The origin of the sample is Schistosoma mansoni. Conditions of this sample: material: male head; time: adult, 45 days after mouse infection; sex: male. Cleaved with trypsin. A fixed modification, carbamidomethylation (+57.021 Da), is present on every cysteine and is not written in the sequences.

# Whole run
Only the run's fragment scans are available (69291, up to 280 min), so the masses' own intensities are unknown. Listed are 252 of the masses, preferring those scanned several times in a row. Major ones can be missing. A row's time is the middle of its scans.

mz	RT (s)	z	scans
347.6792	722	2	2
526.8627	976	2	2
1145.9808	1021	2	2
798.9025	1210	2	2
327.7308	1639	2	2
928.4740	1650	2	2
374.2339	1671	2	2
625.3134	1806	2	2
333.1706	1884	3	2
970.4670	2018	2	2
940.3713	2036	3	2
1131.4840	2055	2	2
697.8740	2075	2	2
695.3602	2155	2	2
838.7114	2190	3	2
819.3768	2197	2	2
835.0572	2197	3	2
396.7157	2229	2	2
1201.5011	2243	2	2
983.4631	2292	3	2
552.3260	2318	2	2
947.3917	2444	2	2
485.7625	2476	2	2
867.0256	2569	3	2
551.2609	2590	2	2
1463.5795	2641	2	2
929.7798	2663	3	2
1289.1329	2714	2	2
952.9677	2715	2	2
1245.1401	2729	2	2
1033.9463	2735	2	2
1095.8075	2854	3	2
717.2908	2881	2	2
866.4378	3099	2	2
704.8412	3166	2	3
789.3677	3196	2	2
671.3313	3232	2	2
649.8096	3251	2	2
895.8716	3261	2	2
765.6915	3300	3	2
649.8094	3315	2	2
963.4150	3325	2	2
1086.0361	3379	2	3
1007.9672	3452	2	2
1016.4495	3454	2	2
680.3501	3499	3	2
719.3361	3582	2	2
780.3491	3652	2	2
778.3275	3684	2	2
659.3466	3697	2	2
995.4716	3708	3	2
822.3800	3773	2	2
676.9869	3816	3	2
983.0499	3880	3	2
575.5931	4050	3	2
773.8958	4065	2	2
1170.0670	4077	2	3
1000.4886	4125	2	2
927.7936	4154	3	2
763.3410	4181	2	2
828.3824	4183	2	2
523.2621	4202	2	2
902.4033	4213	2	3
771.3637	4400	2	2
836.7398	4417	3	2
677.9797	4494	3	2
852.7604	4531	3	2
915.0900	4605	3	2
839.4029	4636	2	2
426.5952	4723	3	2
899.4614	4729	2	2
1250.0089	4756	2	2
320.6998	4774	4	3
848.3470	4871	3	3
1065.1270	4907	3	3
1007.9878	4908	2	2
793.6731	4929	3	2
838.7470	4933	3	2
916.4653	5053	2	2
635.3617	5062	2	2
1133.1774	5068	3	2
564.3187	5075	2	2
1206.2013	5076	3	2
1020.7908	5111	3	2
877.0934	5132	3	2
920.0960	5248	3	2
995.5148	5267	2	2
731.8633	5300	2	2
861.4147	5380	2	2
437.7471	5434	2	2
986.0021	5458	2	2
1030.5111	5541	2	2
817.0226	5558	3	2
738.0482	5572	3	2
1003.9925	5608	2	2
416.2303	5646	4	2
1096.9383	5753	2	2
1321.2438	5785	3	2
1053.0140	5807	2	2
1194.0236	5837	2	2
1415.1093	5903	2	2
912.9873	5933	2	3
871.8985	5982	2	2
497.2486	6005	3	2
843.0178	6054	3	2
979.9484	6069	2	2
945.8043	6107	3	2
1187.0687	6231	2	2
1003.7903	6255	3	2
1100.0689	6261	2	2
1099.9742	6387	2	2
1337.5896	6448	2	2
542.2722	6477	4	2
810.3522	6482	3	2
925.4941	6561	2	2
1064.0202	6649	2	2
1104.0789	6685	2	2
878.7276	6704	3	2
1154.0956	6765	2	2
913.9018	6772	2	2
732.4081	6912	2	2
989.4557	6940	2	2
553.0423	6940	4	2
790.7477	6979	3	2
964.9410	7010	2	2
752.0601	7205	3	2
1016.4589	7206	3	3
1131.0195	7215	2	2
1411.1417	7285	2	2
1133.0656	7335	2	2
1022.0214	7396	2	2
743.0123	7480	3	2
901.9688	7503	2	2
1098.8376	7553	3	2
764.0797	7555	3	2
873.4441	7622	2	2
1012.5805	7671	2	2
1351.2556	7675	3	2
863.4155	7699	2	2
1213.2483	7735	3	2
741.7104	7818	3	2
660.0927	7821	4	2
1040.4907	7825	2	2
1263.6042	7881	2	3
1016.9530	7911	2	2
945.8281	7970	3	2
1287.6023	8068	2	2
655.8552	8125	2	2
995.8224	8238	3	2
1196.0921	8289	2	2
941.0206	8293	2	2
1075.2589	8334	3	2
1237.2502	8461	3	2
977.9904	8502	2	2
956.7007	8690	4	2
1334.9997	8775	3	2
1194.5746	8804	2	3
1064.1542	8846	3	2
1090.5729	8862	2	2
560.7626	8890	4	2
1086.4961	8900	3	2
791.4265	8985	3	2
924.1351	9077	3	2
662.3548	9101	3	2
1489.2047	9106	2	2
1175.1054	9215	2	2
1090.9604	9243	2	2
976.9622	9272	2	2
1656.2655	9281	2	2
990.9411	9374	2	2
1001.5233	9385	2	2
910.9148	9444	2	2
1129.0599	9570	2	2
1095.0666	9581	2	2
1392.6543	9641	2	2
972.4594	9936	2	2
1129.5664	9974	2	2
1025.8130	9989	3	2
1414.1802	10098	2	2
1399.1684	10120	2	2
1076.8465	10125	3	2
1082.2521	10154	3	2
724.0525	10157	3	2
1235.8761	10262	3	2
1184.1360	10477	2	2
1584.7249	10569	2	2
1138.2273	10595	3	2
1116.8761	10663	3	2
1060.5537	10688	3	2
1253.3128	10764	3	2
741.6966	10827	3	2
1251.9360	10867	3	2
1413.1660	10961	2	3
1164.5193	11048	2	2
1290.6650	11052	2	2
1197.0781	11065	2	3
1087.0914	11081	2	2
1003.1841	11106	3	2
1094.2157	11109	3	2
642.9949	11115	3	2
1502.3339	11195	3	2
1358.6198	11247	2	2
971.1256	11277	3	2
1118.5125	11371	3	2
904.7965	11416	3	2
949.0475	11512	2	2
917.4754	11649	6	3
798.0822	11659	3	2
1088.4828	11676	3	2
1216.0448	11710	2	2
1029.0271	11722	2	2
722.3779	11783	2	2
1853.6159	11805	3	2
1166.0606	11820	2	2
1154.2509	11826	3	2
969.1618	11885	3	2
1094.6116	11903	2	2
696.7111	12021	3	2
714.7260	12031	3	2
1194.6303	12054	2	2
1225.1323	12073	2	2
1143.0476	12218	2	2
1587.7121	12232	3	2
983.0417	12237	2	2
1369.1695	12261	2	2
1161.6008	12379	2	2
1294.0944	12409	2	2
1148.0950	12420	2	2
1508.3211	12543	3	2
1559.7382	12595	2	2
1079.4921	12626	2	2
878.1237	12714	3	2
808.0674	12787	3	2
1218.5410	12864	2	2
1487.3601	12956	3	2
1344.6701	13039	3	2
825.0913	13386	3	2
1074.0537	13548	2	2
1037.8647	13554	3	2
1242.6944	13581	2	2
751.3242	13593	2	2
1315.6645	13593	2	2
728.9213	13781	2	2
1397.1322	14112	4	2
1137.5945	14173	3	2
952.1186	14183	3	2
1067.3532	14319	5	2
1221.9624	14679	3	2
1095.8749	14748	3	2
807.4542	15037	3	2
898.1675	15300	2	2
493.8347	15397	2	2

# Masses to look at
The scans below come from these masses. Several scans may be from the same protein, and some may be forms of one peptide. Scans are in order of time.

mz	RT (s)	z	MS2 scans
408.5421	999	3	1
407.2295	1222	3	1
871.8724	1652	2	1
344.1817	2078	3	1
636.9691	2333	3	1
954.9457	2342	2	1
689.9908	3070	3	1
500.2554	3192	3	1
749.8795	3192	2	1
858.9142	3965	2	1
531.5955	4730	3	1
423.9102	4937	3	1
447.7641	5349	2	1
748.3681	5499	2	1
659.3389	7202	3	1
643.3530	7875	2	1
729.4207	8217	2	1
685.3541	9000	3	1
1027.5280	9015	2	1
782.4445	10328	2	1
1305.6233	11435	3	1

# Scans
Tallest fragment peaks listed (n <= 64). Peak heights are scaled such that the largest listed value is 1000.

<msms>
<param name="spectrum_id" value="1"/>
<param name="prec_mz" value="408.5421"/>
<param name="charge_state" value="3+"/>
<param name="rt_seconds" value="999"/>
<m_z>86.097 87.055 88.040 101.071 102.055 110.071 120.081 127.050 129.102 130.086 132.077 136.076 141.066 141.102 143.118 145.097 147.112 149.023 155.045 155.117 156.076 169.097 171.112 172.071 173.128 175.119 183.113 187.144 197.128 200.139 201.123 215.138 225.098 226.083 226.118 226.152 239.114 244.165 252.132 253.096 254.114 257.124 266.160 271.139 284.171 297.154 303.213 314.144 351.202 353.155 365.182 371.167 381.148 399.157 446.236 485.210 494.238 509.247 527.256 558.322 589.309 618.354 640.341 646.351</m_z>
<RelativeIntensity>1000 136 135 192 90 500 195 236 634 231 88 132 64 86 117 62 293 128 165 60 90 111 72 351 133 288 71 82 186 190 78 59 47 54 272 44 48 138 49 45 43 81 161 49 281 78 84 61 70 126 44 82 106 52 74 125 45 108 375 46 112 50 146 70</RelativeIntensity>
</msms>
Peptide matches:
  GNVANQIGADHK | high
Source protein: cysteine desulfurase (G4LZ70)
Identified fragments: 86.097 imm(L/I); 87.055 imm(N); 88.040 imm(D); 101.071 imm(Q); 110.071 imm(H); 129.102 y1-18; 130.086 y1-17; 147.112 y1; 155.045 b2-17; 172.071 b2; 254.114 b3-17; 266.160 y2-18; 271.139 b3; 284.171 y2; 314.144 internal-ANQ; 381.148 internal-GADH; 509.247 y5-18; 527.256 y5; 640.341 y6

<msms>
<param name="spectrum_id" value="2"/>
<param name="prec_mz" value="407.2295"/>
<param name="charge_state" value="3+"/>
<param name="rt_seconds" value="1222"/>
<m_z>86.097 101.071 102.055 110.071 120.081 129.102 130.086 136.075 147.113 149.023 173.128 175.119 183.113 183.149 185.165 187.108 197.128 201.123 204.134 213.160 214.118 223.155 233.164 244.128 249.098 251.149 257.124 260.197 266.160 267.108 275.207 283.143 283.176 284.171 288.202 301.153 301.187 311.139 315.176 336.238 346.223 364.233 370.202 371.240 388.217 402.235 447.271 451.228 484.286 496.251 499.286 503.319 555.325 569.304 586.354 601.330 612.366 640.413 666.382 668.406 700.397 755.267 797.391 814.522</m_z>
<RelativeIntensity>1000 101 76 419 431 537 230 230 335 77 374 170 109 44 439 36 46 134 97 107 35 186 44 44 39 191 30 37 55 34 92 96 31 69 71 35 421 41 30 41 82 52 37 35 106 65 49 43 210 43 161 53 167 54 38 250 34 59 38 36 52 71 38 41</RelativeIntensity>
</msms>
Peptide matches:
  HIITTQIEHK | fairly high
Source protein: cysteine desulfurase (G4LZ70)
Identified fragments: 86.097 imm(L/I); 101.071 imm(Q); 102.055 imm(E); 110.071 imm(H); 129.102 y1-18; 130.086 y1-17; 147.113 y1; 223.155 a2; 251.149 b2; 266.160 y2-18; 284.171 y2; 336.238 a3; 346.223 b3-18; 364.233 b3; 447.271 b4-18

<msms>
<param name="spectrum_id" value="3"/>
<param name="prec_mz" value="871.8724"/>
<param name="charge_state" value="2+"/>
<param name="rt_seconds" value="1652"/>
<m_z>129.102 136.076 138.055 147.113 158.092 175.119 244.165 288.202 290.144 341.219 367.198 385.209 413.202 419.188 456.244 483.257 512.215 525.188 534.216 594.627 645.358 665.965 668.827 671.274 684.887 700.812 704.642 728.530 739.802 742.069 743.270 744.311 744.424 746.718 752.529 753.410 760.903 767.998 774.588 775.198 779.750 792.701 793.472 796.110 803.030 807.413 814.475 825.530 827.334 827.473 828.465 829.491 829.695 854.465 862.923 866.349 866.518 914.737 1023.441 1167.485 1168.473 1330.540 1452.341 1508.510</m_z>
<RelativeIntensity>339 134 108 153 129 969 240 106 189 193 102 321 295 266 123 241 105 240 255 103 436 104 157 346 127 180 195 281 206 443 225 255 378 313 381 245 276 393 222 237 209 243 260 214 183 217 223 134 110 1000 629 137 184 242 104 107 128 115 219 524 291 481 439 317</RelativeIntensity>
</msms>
Peptide matches:
  (-17.03)-QSTIYGSGTGHHDEDR | high
Source protein: Laminin subunit alpha-1 (A0A5K4FDV5)
Identified fragments: 136.076 imm(Y); 158.092 y1-17; 175.119 y1; 290.144 y2; 385.209 a4; 413.202 b4; 419.188 y3; 512.215 y9^2+; 534.216 y4; 671.274 y5; 1167.485 y11; 1330.540 y12

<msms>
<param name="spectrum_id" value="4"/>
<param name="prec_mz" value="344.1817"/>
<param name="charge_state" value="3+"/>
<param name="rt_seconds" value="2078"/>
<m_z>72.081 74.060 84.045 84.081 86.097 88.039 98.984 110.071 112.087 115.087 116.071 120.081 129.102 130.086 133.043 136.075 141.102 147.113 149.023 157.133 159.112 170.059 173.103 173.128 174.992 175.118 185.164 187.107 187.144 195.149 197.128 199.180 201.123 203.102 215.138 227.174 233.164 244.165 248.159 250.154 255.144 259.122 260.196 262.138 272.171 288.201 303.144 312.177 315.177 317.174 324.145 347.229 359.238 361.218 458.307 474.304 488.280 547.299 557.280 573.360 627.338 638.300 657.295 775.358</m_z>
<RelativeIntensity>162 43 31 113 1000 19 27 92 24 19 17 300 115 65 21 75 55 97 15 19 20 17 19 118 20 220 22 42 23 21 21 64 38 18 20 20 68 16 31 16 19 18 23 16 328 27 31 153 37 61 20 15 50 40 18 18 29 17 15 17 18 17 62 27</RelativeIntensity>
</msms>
Peptide matches: no peptide assigned

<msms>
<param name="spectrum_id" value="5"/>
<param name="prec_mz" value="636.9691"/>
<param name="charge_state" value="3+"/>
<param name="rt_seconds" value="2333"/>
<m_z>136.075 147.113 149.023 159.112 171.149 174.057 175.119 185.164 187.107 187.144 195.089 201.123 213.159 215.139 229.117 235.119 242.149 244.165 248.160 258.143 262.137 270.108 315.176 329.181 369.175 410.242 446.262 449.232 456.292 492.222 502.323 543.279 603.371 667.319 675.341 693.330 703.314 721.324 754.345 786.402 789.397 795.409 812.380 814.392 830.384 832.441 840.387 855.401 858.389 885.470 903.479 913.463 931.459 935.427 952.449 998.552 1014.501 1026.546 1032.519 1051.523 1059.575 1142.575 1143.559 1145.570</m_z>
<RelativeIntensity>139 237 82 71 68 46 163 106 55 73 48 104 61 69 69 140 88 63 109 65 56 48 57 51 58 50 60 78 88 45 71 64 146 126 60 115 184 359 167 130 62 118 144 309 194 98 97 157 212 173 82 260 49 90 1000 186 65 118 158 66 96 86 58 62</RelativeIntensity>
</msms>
Peptide matches:
  HPGDSIGGHVPTSGGQSYR | fairly high
Source protein: Putative cop9 signalosome complex subunit (A0A3Q0KN54)
Identified fragments: 136.075 imm(Y); 175.119 y1; 235.119 b2; 258.143 internal-SIG; 270.108 internal-PGD; 667.319 y6; 693.330 a8; 703.314 b8-18; 721.324 b8; 754.345 y7; 840.387 b9-18; 855.401 y8; 858.389 b9; 935.427 y9-17; 952.449 y9; 1051.523 y10
Looks chimeric with: IQEAGTEVVEAK, charge 2, m/z 637.33; its peaks: 147.113 y1; 242.149 b2; 446.262 y4; 832.441 y8; 903.479 y9; 1032.519 y10

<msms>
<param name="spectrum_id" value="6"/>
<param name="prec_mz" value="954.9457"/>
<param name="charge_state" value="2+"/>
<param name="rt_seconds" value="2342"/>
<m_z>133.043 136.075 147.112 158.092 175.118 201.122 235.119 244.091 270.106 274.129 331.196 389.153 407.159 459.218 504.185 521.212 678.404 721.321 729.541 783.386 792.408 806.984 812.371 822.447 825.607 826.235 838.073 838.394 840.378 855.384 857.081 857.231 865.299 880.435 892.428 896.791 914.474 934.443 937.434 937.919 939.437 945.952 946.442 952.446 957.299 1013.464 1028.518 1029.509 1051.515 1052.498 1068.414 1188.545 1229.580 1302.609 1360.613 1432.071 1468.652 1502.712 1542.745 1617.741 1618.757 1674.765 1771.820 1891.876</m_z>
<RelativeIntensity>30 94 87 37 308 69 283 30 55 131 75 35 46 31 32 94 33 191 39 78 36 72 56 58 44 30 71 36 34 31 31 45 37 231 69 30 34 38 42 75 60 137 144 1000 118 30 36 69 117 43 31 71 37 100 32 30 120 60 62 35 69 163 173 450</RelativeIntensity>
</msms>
The same neutral mass as scan 5, at another charge and at about the same time. The peaks in common include that scan's b2, b8, y1, y8, y9 and y10.
Peptide matches:
  HPGDSIGGHVPTSGGQSYR | high
Source protein: Putative cop9 signalosome complex subunit (A0A3Q0KN54)
Identified fragments: 136.075 imm(Y); 158.092 y1-17; 175.118 y1; 201.122 internal-SI; 235.119 b2; 270.106 internal-PGD; 274.129 b3-18; 389.153 b4-18; 407.159 b4; 721.321 b8; 840.378 b9-18; 855.384 y8; 934.443 y9-18; 939.437 b10-18; 945.952 parent-18^2+; 946.442 parent-17^2+; 952.446 y9; 1051.515 y10; 1188.545 y11; 1302.609 y13; 1502.712 y15; 1617.741 y16; 1618.757 y16 M+1; 1674.765 y17; 1771.820 y18

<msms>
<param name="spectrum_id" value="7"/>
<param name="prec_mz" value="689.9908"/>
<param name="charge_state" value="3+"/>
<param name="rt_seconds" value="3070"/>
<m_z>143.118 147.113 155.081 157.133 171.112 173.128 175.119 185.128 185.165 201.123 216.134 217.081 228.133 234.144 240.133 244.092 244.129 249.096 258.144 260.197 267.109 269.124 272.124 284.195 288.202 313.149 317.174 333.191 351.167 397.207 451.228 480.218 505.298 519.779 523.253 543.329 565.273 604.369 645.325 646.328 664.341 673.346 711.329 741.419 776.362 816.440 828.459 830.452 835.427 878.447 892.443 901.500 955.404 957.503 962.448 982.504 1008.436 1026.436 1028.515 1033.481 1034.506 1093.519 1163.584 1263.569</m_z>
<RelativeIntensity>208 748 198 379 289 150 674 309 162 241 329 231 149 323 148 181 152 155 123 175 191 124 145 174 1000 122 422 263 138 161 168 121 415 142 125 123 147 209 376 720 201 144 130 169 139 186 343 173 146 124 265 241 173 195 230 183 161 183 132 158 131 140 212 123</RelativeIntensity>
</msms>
Peptide matches:
  LASEEM(+15.99)KDDYEHVSALSK | fairly high
Source protein: cysteine desulfurase (G4LZ70)
Identified fragments: 147.113 y1; 157.133 a2; 185.128 b2; 201.123 y4-17^2+; 216.134 y2-18; 234.144 y2; 240.133 internal-VSA-18; 258.144 internal-VSA; 505.298 y5; 604.369 y6; 741.419 y7

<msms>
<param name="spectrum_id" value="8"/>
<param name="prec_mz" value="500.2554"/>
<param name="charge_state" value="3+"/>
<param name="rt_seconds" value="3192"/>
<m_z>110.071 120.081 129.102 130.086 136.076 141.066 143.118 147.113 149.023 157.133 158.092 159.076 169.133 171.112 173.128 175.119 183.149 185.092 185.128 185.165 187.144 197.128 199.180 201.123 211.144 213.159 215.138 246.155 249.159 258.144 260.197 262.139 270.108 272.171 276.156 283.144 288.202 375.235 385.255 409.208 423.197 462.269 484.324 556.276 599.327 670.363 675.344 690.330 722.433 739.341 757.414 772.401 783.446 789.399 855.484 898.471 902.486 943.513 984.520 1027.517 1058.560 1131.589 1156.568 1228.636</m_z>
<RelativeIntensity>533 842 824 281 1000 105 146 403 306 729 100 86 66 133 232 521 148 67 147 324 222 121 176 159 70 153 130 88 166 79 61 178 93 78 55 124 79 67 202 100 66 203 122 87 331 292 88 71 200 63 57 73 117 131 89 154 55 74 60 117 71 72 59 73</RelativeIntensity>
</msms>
Peptide matches:
  AIGTEEDLAHSSIR | high
Source protein: cysteine desulfurase (G4LZ70)
Identified fragments: 110.071 imm(H); 157.133 a2; 158.092 y1-17; 175.119 y1; 185.128 b2; 288.202 y2; 375.235 y3; 462.269 y4; 599.327 y5; 670.363 y6; 783.446 y7; 898.471 y8; 1027.517 y9; 1156.568 y10

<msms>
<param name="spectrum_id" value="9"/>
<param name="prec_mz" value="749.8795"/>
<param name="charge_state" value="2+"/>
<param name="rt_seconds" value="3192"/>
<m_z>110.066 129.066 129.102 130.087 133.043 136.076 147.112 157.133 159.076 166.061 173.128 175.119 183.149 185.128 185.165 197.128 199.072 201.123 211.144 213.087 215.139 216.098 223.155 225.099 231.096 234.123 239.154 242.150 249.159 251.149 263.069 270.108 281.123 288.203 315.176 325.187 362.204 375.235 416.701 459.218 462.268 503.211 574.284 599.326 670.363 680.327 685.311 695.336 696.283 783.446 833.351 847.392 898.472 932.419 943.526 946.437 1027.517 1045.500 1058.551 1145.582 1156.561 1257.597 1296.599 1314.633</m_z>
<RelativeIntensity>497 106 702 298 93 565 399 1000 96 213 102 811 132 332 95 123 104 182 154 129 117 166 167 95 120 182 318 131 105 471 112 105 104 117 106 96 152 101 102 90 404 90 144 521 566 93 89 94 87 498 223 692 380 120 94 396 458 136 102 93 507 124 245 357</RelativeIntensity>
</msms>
The same neutral mass as scan 8, at another charge and at about the same time. The peaks in common include scan 8's y3, y4, y5, y6, y7, y8, y9 and y10.
Peptide matches:
  AIGTEEDLAHSSIR | high
Source protein: cysteine desulfurase (G4LZ70)
Identified fragments: 157.133 a2; 159.076 internal-GT; 173.128 internal-SI-28; 175.119 y1; 185.128 b2; 201.123 internal-SI; 213.087 internal-TE-18; 225.099 internal-HS; 231.096 internal-TE; 242.150 b3; 288.203 y2; 325.187 b4-18; 375.235 y3; 462.268 y4; 599.326 y5; 670.363 y6; 783.446 y7; 898.472 y8; 1027.517 y9; 1156.561 y10; 1257.597 y11; 1314.633 y12

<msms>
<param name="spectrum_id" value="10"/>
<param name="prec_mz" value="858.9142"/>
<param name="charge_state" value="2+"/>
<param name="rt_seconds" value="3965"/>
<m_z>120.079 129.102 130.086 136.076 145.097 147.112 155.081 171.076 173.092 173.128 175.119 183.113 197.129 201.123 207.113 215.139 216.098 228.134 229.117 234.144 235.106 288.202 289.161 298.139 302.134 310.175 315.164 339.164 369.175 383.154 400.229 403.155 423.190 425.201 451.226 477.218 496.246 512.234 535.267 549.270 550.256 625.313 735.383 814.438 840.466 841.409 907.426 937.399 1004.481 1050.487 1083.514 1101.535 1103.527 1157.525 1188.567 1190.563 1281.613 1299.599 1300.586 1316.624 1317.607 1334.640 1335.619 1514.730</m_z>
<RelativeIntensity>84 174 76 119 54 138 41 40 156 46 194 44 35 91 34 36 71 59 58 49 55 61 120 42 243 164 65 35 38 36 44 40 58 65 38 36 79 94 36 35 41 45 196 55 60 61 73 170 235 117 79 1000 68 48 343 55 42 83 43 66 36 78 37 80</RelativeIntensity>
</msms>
Peptide matches:
  TAEVQSPPGDTVSCLR | high
Source protein: mRNA export protein rae1-related (G4VQN0)
Identified fragments: 145.097 a2; 155.081 b2-18; 173.092 b2; 173.128 internal-TV-28; 175.119 y1; 183.113 internal-TV-18; 201.123 internal-TV; 216.098 internal-QS; 228.134 internal-VQ; 229.117 internal-EV; 288.202 y2; 302.134 b3; 315.164 internal-VQS; 339.164 internal-SPPG; 512.234 b5-17; 535.267 y4; 735.383 y6; 907.426 y8; 1004.481 y9; 1101.535 y10; 1188.567 y11; 1299.599 y12-17; 1316.624 y12

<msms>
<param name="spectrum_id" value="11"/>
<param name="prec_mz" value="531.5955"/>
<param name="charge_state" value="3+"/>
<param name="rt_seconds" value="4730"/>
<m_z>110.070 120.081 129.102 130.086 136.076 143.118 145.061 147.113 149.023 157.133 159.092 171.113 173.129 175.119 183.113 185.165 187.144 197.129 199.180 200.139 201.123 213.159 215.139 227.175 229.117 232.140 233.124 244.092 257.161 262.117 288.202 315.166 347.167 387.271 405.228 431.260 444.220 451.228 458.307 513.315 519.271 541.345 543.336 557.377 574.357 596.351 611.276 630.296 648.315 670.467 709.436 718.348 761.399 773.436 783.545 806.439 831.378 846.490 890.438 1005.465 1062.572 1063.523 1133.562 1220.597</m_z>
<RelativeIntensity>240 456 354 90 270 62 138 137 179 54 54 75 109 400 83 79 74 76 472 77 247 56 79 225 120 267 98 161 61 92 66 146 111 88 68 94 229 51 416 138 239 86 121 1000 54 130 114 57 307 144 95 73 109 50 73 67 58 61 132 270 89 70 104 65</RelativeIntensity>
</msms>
Peptide matches:
  SGGGLSKDEIENMVR via the M+1 peak | fairly high
Source protein: Putative heat shock protein 70 (Hsp70) (A0A3Q0KK62)
Identified fragments: 145.061 b2; 175.119 y1; 257.161 y2-17; 315.166 internal-GGLS; 405.228 y3; 519.271 y4; 630.296 y5-18; 648.315 y5; 761.399 y6; 831.378 b9; 890.438 y7; 1005.465 y8; 1133.562 y9; 1220.597 y10

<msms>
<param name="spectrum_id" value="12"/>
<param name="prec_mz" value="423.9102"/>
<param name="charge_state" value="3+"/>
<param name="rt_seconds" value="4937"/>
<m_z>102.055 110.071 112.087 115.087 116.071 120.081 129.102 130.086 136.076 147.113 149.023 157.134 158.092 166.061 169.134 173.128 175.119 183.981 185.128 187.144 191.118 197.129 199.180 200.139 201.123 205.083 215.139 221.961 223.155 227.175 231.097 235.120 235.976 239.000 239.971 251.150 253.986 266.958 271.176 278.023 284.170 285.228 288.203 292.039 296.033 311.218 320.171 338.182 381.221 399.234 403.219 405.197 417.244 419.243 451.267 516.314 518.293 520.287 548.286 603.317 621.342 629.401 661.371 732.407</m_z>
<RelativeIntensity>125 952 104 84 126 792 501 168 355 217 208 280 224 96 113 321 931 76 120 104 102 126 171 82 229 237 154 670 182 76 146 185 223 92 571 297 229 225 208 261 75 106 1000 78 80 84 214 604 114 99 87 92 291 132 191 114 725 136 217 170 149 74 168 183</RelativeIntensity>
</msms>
Peptide matches:
  SLHLSTLTEIR | high
Source protein: Laminin subunit alpha-1 (A0A5K4FDV5)
Identified fragments: 102.055 imm(E); 110.071 imm(H); 112.087 imm(R-17); 158.092 y1-17; 173.128 a2; 175.119 y1; 187.144 internal-TL-28; 197.129 internal-TL-18; 201.123 b2; 215.139 internal-TL; 223.155 internal-LH-28; 231.097 internal-TE; 251.150 internal-LH; 271.176 y2-17; 288.203 y2; 338.182 b3; 399.234 y3-18; 403.219 internal-STLT; 417.244 y3; 451.267 b4; 518.293 y4; 520.287 b5-18

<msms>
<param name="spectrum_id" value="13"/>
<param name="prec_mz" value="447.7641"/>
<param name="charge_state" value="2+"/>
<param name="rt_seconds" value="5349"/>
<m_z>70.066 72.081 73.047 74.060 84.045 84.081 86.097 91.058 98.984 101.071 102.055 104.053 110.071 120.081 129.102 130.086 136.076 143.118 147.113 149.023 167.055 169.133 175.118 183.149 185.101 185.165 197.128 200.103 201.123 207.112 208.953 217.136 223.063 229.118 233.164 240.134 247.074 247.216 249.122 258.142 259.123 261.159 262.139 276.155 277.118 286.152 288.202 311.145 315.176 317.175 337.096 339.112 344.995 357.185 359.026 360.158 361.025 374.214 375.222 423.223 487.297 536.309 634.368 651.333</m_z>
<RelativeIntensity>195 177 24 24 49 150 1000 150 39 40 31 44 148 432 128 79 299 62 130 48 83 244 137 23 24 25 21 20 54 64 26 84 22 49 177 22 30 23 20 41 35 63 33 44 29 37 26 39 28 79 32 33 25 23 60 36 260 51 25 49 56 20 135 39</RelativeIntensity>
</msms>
Peptide matches:
  LFFIAQR | fairly high
Source protein: Putative cop9 signalosome complex subunit (A0A3Q0KN54)
Identified fragments: 84.045 imm(Q-17); 86.097 imm(L/I); 101.071 imm(Q); 120.081 imm(F); 175.118 y1; 233.164 a2; 261.159 b2; 286.152 y2-17; 357.185 y3-17; 374.214 y3; 487.297 y4; 634.368 y5
Looks chimeric with: LMDLFEK, charge 2, m/z 448.23; its peaks: 147.113 y1; 276.155 y2; 360.158 b3; 423.223 y3; 536.309 y4; 651.333 y5

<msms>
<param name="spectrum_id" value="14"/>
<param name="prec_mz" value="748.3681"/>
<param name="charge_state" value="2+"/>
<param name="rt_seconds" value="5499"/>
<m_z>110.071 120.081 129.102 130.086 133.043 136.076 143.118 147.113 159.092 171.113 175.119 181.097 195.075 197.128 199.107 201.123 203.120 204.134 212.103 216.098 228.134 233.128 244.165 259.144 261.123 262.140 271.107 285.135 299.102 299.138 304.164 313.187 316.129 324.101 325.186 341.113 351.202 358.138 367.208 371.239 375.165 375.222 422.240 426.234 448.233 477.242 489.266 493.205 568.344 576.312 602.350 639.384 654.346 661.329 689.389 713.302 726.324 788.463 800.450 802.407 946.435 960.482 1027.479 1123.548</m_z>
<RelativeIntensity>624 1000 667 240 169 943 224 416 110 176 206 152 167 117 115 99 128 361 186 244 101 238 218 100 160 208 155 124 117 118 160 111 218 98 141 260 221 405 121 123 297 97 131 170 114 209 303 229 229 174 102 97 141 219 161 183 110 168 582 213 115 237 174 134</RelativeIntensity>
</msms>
Peptide matches:
  GVFFHTDAAQAFGK | fairly high
Source protein: cysteine desulfurase (G4LZ70)
Identified fragments: 110.071 imm(H); 120.081 imm(F); 129.102 a2; 130.086 y1-17; 147.113 y1; 204.134 y2; 304.164 b3; 351.202 y3; 422.240 y4; 946.435 b9
Looks chimeric with: NPYYCPTINLDK, charge 2, m/z 749.35; its peaks: 212.103 b2; 262.140 y2; 375.165 b3; 375.222 y3; 489.266 y4; 602.350 y5; 800.450 y7; 960.482 y8; 1123.548 y9

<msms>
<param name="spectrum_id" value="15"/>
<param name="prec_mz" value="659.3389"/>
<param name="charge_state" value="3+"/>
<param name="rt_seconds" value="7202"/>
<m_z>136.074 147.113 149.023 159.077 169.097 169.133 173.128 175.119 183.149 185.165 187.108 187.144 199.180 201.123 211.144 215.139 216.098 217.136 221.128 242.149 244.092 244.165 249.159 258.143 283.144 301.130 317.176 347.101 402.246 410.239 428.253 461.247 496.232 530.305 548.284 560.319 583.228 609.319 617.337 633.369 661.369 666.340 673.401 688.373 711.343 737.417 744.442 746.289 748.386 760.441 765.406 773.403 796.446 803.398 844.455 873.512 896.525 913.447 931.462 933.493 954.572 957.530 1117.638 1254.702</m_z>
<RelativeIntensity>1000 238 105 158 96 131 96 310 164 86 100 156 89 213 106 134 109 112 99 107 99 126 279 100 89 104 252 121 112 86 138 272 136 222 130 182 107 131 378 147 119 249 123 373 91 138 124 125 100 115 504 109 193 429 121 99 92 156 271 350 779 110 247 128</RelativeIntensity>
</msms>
Peptide matches:
  IYCADVHYPLALVGTAGR | fairly high
Source protein: mRNA export protein rae1-related (G4VQN0)
Identified fragments: 136.074 imm(Y); 175.119 y1; 249.159 a2; 258.143 internal-VGT; 347.101 internal-CAD; 461.247 y5; 560.319 y6; 673.401 y7; 744.442 y8; 954.572 y10; 1117.638 y11; 1254.702 y12

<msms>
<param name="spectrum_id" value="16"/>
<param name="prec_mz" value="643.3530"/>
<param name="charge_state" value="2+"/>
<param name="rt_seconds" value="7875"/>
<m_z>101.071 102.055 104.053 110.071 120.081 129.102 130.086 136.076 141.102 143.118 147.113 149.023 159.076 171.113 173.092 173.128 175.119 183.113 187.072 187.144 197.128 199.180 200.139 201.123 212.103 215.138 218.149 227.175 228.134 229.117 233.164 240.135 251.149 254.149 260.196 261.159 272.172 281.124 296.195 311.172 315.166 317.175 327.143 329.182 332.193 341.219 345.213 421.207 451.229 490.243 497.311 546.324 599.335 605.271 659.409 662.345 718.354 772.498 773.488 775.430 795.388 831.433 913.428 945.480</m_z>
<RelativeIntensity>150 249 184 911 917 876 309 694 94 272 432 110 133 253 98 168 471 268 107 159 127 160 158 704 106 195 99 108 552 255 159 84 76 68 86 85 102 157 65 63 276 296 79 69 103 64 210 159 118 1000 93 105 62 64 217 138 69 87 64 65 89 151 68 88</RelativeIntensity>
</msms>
Peptide matches:
  LNLNILDPSMR | high
Source protein: Laminin subunit alpha-1 (A0A5K4FDV5)
Identified fragments: 104.053 imm(M); 175.119 y1; 200.139 a2; 228.134 b2; 341.219 b3; 490.243 y4; 605.271 y5; 718.354 y6; 831.433 y7; 945.480 y8
Looks chimeric with: VAGTWILTINAK, charge 2, m/z 643.88; its peaks: 147.113 y1; 171.113 b2; 218.149 y2; 329.182 b4; 332.193 y3; 546.324 y5; 659.409 y6

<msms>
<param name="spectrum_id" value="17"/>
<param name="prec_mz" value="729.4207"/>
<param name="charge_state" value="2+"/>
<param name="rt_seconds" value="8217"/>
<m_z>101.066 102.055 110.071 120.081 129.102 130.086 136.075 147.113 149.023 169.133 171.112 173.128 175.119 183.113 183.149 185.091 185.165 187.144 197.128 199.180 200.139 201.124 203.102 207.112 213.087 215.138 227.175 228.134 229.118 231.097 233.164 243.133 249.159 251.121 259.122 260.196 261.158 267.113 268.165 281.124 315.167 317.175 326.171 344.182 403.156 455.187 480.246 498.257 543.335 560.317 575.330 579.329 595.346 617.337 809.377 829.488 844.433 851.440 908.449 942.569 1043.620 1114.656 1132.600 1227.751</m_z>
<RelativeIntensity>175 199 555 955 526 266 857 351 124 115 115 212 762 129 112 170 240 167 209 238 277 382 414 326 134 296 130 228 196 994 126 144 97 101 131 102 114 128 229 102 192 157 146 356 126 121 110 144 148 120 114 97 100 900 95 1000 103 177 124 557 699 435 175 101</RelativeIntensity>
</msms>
Peptide matches:
  TELATLVLGNASLR | high
Source protein: Putative cop9 signalosome complex subunit (A0A3Q0KN54)
Identified fragments: 102.055 imm(E); 175.119 y1; 203.102 a2; 213.087 b2-18; 231.097 b2; 326.171 b3-18; 344.182 b3; 498.257 b5-18; 560.317 y5; 617.337 y6; 829.488 y8; 942.569 y9; 1043.620 y10; 1114.656 y11; 1227.751 y12

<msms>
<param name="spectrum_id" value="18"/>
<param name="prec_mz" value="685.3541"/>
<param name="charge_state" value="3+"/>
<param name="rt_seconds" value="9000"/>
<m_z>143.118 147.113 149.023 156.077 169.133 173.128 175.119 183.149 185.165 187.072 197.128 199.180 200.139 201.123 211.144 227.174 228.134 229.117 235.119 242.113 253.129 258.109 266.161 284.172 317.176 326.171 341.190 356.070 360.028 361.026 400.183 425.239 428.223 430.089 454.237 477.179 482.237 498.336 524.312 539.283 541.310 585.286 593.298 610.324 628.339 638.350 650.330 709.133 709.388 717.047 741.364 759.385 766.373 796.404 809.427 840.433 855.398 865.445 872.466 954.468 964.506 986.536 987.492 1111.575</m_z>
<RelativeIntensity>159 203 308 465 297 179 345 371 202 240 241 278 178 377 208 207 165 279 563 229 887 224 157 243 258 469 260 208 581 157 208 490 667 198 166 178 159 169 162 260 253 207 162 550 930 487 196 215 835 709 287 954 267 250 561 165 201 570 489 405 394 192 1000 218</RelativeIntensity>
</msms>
Peptide matches:
  VPIDVNAMNIDLMSISGHK | fairly high
Source protein: cysteine desulfurase (G4LZ70)
Identified fragments: 147.113 y1; 169.133 a2; 173.128 internal-SI-28; 183.149 internal-PI-28; 197.128 b2; 200.139 internal-NI-28; 201.123 internal-SI; 211.144 internal-PI; 228.134 internal-NI; 229.117 internal-ID; 266.161 y2-18; 284.172 y2; 326.171 internal-PID; 341.190 y3; 400.183 internal-DVNA; 425.239 b4; 428.223 y4; 524.312 b5; 539.283 internal-PIDVN; 541.310 y5; 628.339 y6; 638.350 b6; 709.388 b7; 741.364 y7-18; 759.385 y7; 840.433 b8; 872.466 y8; 954.468 b9; 987.492 y9

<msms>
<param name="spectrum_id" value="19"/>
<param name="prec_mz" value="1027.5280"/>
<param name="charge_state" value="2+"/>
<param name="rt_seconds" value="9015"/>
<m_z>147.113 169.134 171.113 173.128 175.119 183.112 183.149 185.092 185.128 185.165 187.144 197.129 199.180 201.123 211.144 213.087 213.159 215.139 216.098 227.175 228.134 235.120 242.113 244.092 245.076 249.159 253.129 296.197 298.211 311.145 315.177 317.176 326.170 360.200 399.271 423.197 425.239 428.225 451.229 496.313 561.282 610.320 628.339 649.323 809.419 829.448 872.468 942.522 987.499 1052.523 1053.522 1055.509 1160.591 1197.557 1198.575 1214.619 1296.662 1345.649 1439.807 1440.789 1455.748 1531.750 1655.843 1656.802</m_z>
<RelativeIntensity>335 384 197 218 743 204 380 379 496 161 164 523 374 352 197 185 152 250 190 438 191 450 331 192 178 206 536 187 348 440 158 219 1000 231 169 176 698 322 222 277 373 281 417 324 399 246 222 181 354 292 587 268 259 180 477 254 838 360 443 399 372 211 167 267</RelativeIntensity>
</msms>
The same neutral mass as scan 18, in a different charge state and at about the same time. Shared peaks include scan 18's b2, b4, y1, y4, y6, y8 and y9.
Peptide matches:
  VPIDVNAMNIDLMSISGHK | high
Source protein: cysteine desulfurase (G4LZ70)
Identified fragments: 147.113 y1; 169.134 a2; 197.129 b2; 425.239 b4; 428.225 y4; 628.339 y6; 872.468 y8; 987.499 y9; 1214.619 y11; 1345.649 y12

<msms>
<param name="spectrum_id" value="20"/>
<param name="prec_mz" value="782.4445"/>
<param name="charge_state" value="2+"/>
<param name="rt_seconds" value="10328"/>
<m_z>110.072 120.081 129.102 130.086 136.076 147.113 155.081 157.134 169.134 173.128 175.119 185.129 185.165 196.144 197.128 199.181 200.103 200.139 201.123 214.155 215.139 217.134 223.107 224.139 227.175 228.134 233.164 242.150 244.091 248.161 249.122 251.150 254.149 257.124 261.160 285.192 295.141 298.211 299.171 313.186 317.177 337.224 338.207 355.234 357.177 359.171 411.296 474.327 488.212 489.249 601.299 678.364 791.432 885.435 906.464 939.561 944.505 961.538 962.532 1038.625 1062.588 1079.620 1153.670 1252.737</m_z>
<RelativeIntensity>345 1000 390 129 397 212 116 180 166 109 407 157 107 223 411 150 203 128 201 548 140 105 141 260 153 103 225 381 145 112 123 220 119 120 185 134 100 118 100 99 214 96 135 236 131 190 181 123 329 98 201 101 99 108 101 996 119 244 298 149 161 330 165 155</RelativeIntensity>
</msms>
Peptide matches:
  QLIFTPFNELLTK | high
Source protein: Laminin subunit alpha-1 (A0A5K4FDV5)
Identified fragments: 120.081 imm(F); 129.102 y1-18; 130.086 y1-17; 147.113 y1; 214.155 a2; 224.139 b2-18; 242.150 b2; 248.161 y2; 337.224 b3-18; 338.207 b3-17; 355.234 b3; 357.177 internal-NEL; 359.171 internal-PFN; 474.327 y4; 488.212 internal-PFNE; 601.299 internal-PFNEL; 961.538 y8; 1062.588 y9

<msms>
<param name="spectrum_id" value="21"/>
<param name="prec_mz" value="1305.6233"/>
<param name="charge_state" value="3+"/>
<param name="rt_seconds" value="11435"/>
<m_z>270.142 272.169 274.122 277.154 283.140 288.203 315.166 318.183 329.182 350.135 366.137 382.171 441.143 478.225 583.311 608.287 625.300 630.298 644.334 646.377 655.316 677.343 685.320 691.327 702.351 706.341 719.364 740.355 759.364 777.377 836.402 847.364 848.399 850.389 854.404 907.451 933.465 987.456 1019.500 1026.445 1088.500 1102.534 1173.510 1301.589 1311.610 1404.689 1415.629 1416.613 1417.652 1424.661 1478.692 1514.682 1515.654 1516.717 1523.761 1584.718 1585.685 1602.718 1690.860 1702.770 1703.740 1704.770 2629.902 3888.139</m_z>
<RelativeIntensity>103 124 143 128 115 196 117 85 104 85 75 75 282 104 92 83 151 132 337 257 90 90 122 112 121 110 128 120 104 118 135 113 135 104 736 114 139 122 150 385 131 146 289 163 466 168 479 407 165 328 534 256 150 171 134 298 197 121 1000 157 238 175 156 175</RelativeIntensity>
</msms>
Peptide matches:
  IGFTN(+0.98)GKPSQSGEVYLADYAITSVNQFGDTQFTDSR | fairly high
Source protein: Laminin subunit alpha-1 (A0A5K4FDV5)
Identified fragments: 318.183 b3; 350.135 internal-ADY; 478.225 y4; 625.300 y5; 702.351 b14^2+; 719.364 b7; 836.402 y7-18; 854.404 y7; 933.465 b18^2+; 1026.445 y9; 1173.510 y10; 1301.589 y11; 1415.629 y12; 1514.682 y13; 1584.718 y14-17; 1702.770 y15

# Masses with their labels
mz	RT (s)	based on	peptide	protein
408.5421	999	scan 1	GNVANQIGADHK	cysteine desulfurase (G4LZ70)
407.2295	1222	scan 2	HIITTQIEHK	cysteine desulfurase (G4LZ70)
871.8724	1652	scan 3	(-17.03)-QSTIYGSGTGHHDEDR	Laminin subunit alpha-1 (A0A5K4FDV5)
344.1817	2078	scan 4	unknown	-
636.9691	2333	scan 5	HPGDSIGGHVPTSGGQSYR	Putative cop9 signalosome complex subunit (A0A3Q0KN54)
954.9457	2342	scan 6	HPGDSIGGHVPTSGGQSYR	Putative cop9 signalosome complex subunit (A0A3Q0KN54)
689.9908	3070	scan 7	LASEEM(+15.99)KDDYEHVSALSK	cysteine desulfurase (G4LZ70)
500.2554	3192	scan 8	AIGTEEDLAHSSIR	cysteine desulfurase (G4LZ70)
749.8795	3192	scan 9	AIGTEEDLAHSSIR	cysteine desulfurase (G4LZ70)
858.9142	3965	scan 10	TAEVQSPPGDTVSCLR	mRNA export protein rae1-related (G4VQN0)
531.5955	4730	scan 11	SGGGLSKDEIENMVR via the M+1 peak	Putative heat shock protein 70 (Hsp70) (A0A3Q0KK62)
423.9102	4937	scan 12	SLHLSTLTEIR	Laminin subunit alpha-1 (A0A5K4FDV5)
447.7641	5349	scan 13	LFFIAQR	Putative cop9 signalosome complex subunit (A0A3Q0KN54)
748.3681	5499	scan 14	GVFFHTDAAQAFGK	cysteine desulfurase (G4LZ70)
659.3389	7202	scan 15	IYCADVHYPLALVGTAGR	mRNA export protein rae1-related (G4VQN0)
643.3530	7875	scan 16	LNLNILDPSMR	Laminin subunit alpha-1 (A0A5K4FDV5)
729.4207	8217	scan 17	TELATLVLGNASLR	Putative cop9 signalosome complex subunit (A0A3Q0KN54)
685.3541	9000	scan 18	VPIDVNAMNIDLMSISGHK	cysteine desulfurase (G4LZ70)
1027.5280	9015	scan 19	VPIDVNAMNIDLMSISGHK	cysteine desulfurase (G4LZ70)
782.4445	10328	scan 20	QLIFTPFNELLTK	Laminin subunit alpha-1 (A0A5K4FDV5)
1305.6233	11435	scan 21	IGFTN(+0.98)GKPSQSGEVYLADYAITSVNQFGDTQFTDSR	Laminin subunit alpha-1 (A0A5K4FDV5)

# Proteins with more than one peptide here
- Scans 1, 2, 7, 8, 9, 14, 18 and 19: 6 peptides of cysteine desulfurase (G4LZ70). These scans cover residues 95-106, 135-144, 213-245, 297-314 and 381-394 of its 444 residues.
- Scans 3, 12, 16, 20 and 21: 5 peptides of Laminin subunit alpha-1 (A0A5K4FDV5). These scans cover residues 2788-2803, 2806-2816, 2864-2899, 3207-3219 and 3649-3659 of its 3681 residues.
- Scans 5, 6, 13 and 17: 3 peptides of Putative cop9 signalosome complex subunit (A0A3Q0KN54). These scans cover residues 49-55, 331-349 and 416-429 of its 593 residues.
- Scans 10 and 15: 2 peptides of mRNA export protein rae1-related (G4VQN0). These scans cover residues 29-44 and 171-188 of its 365 residues.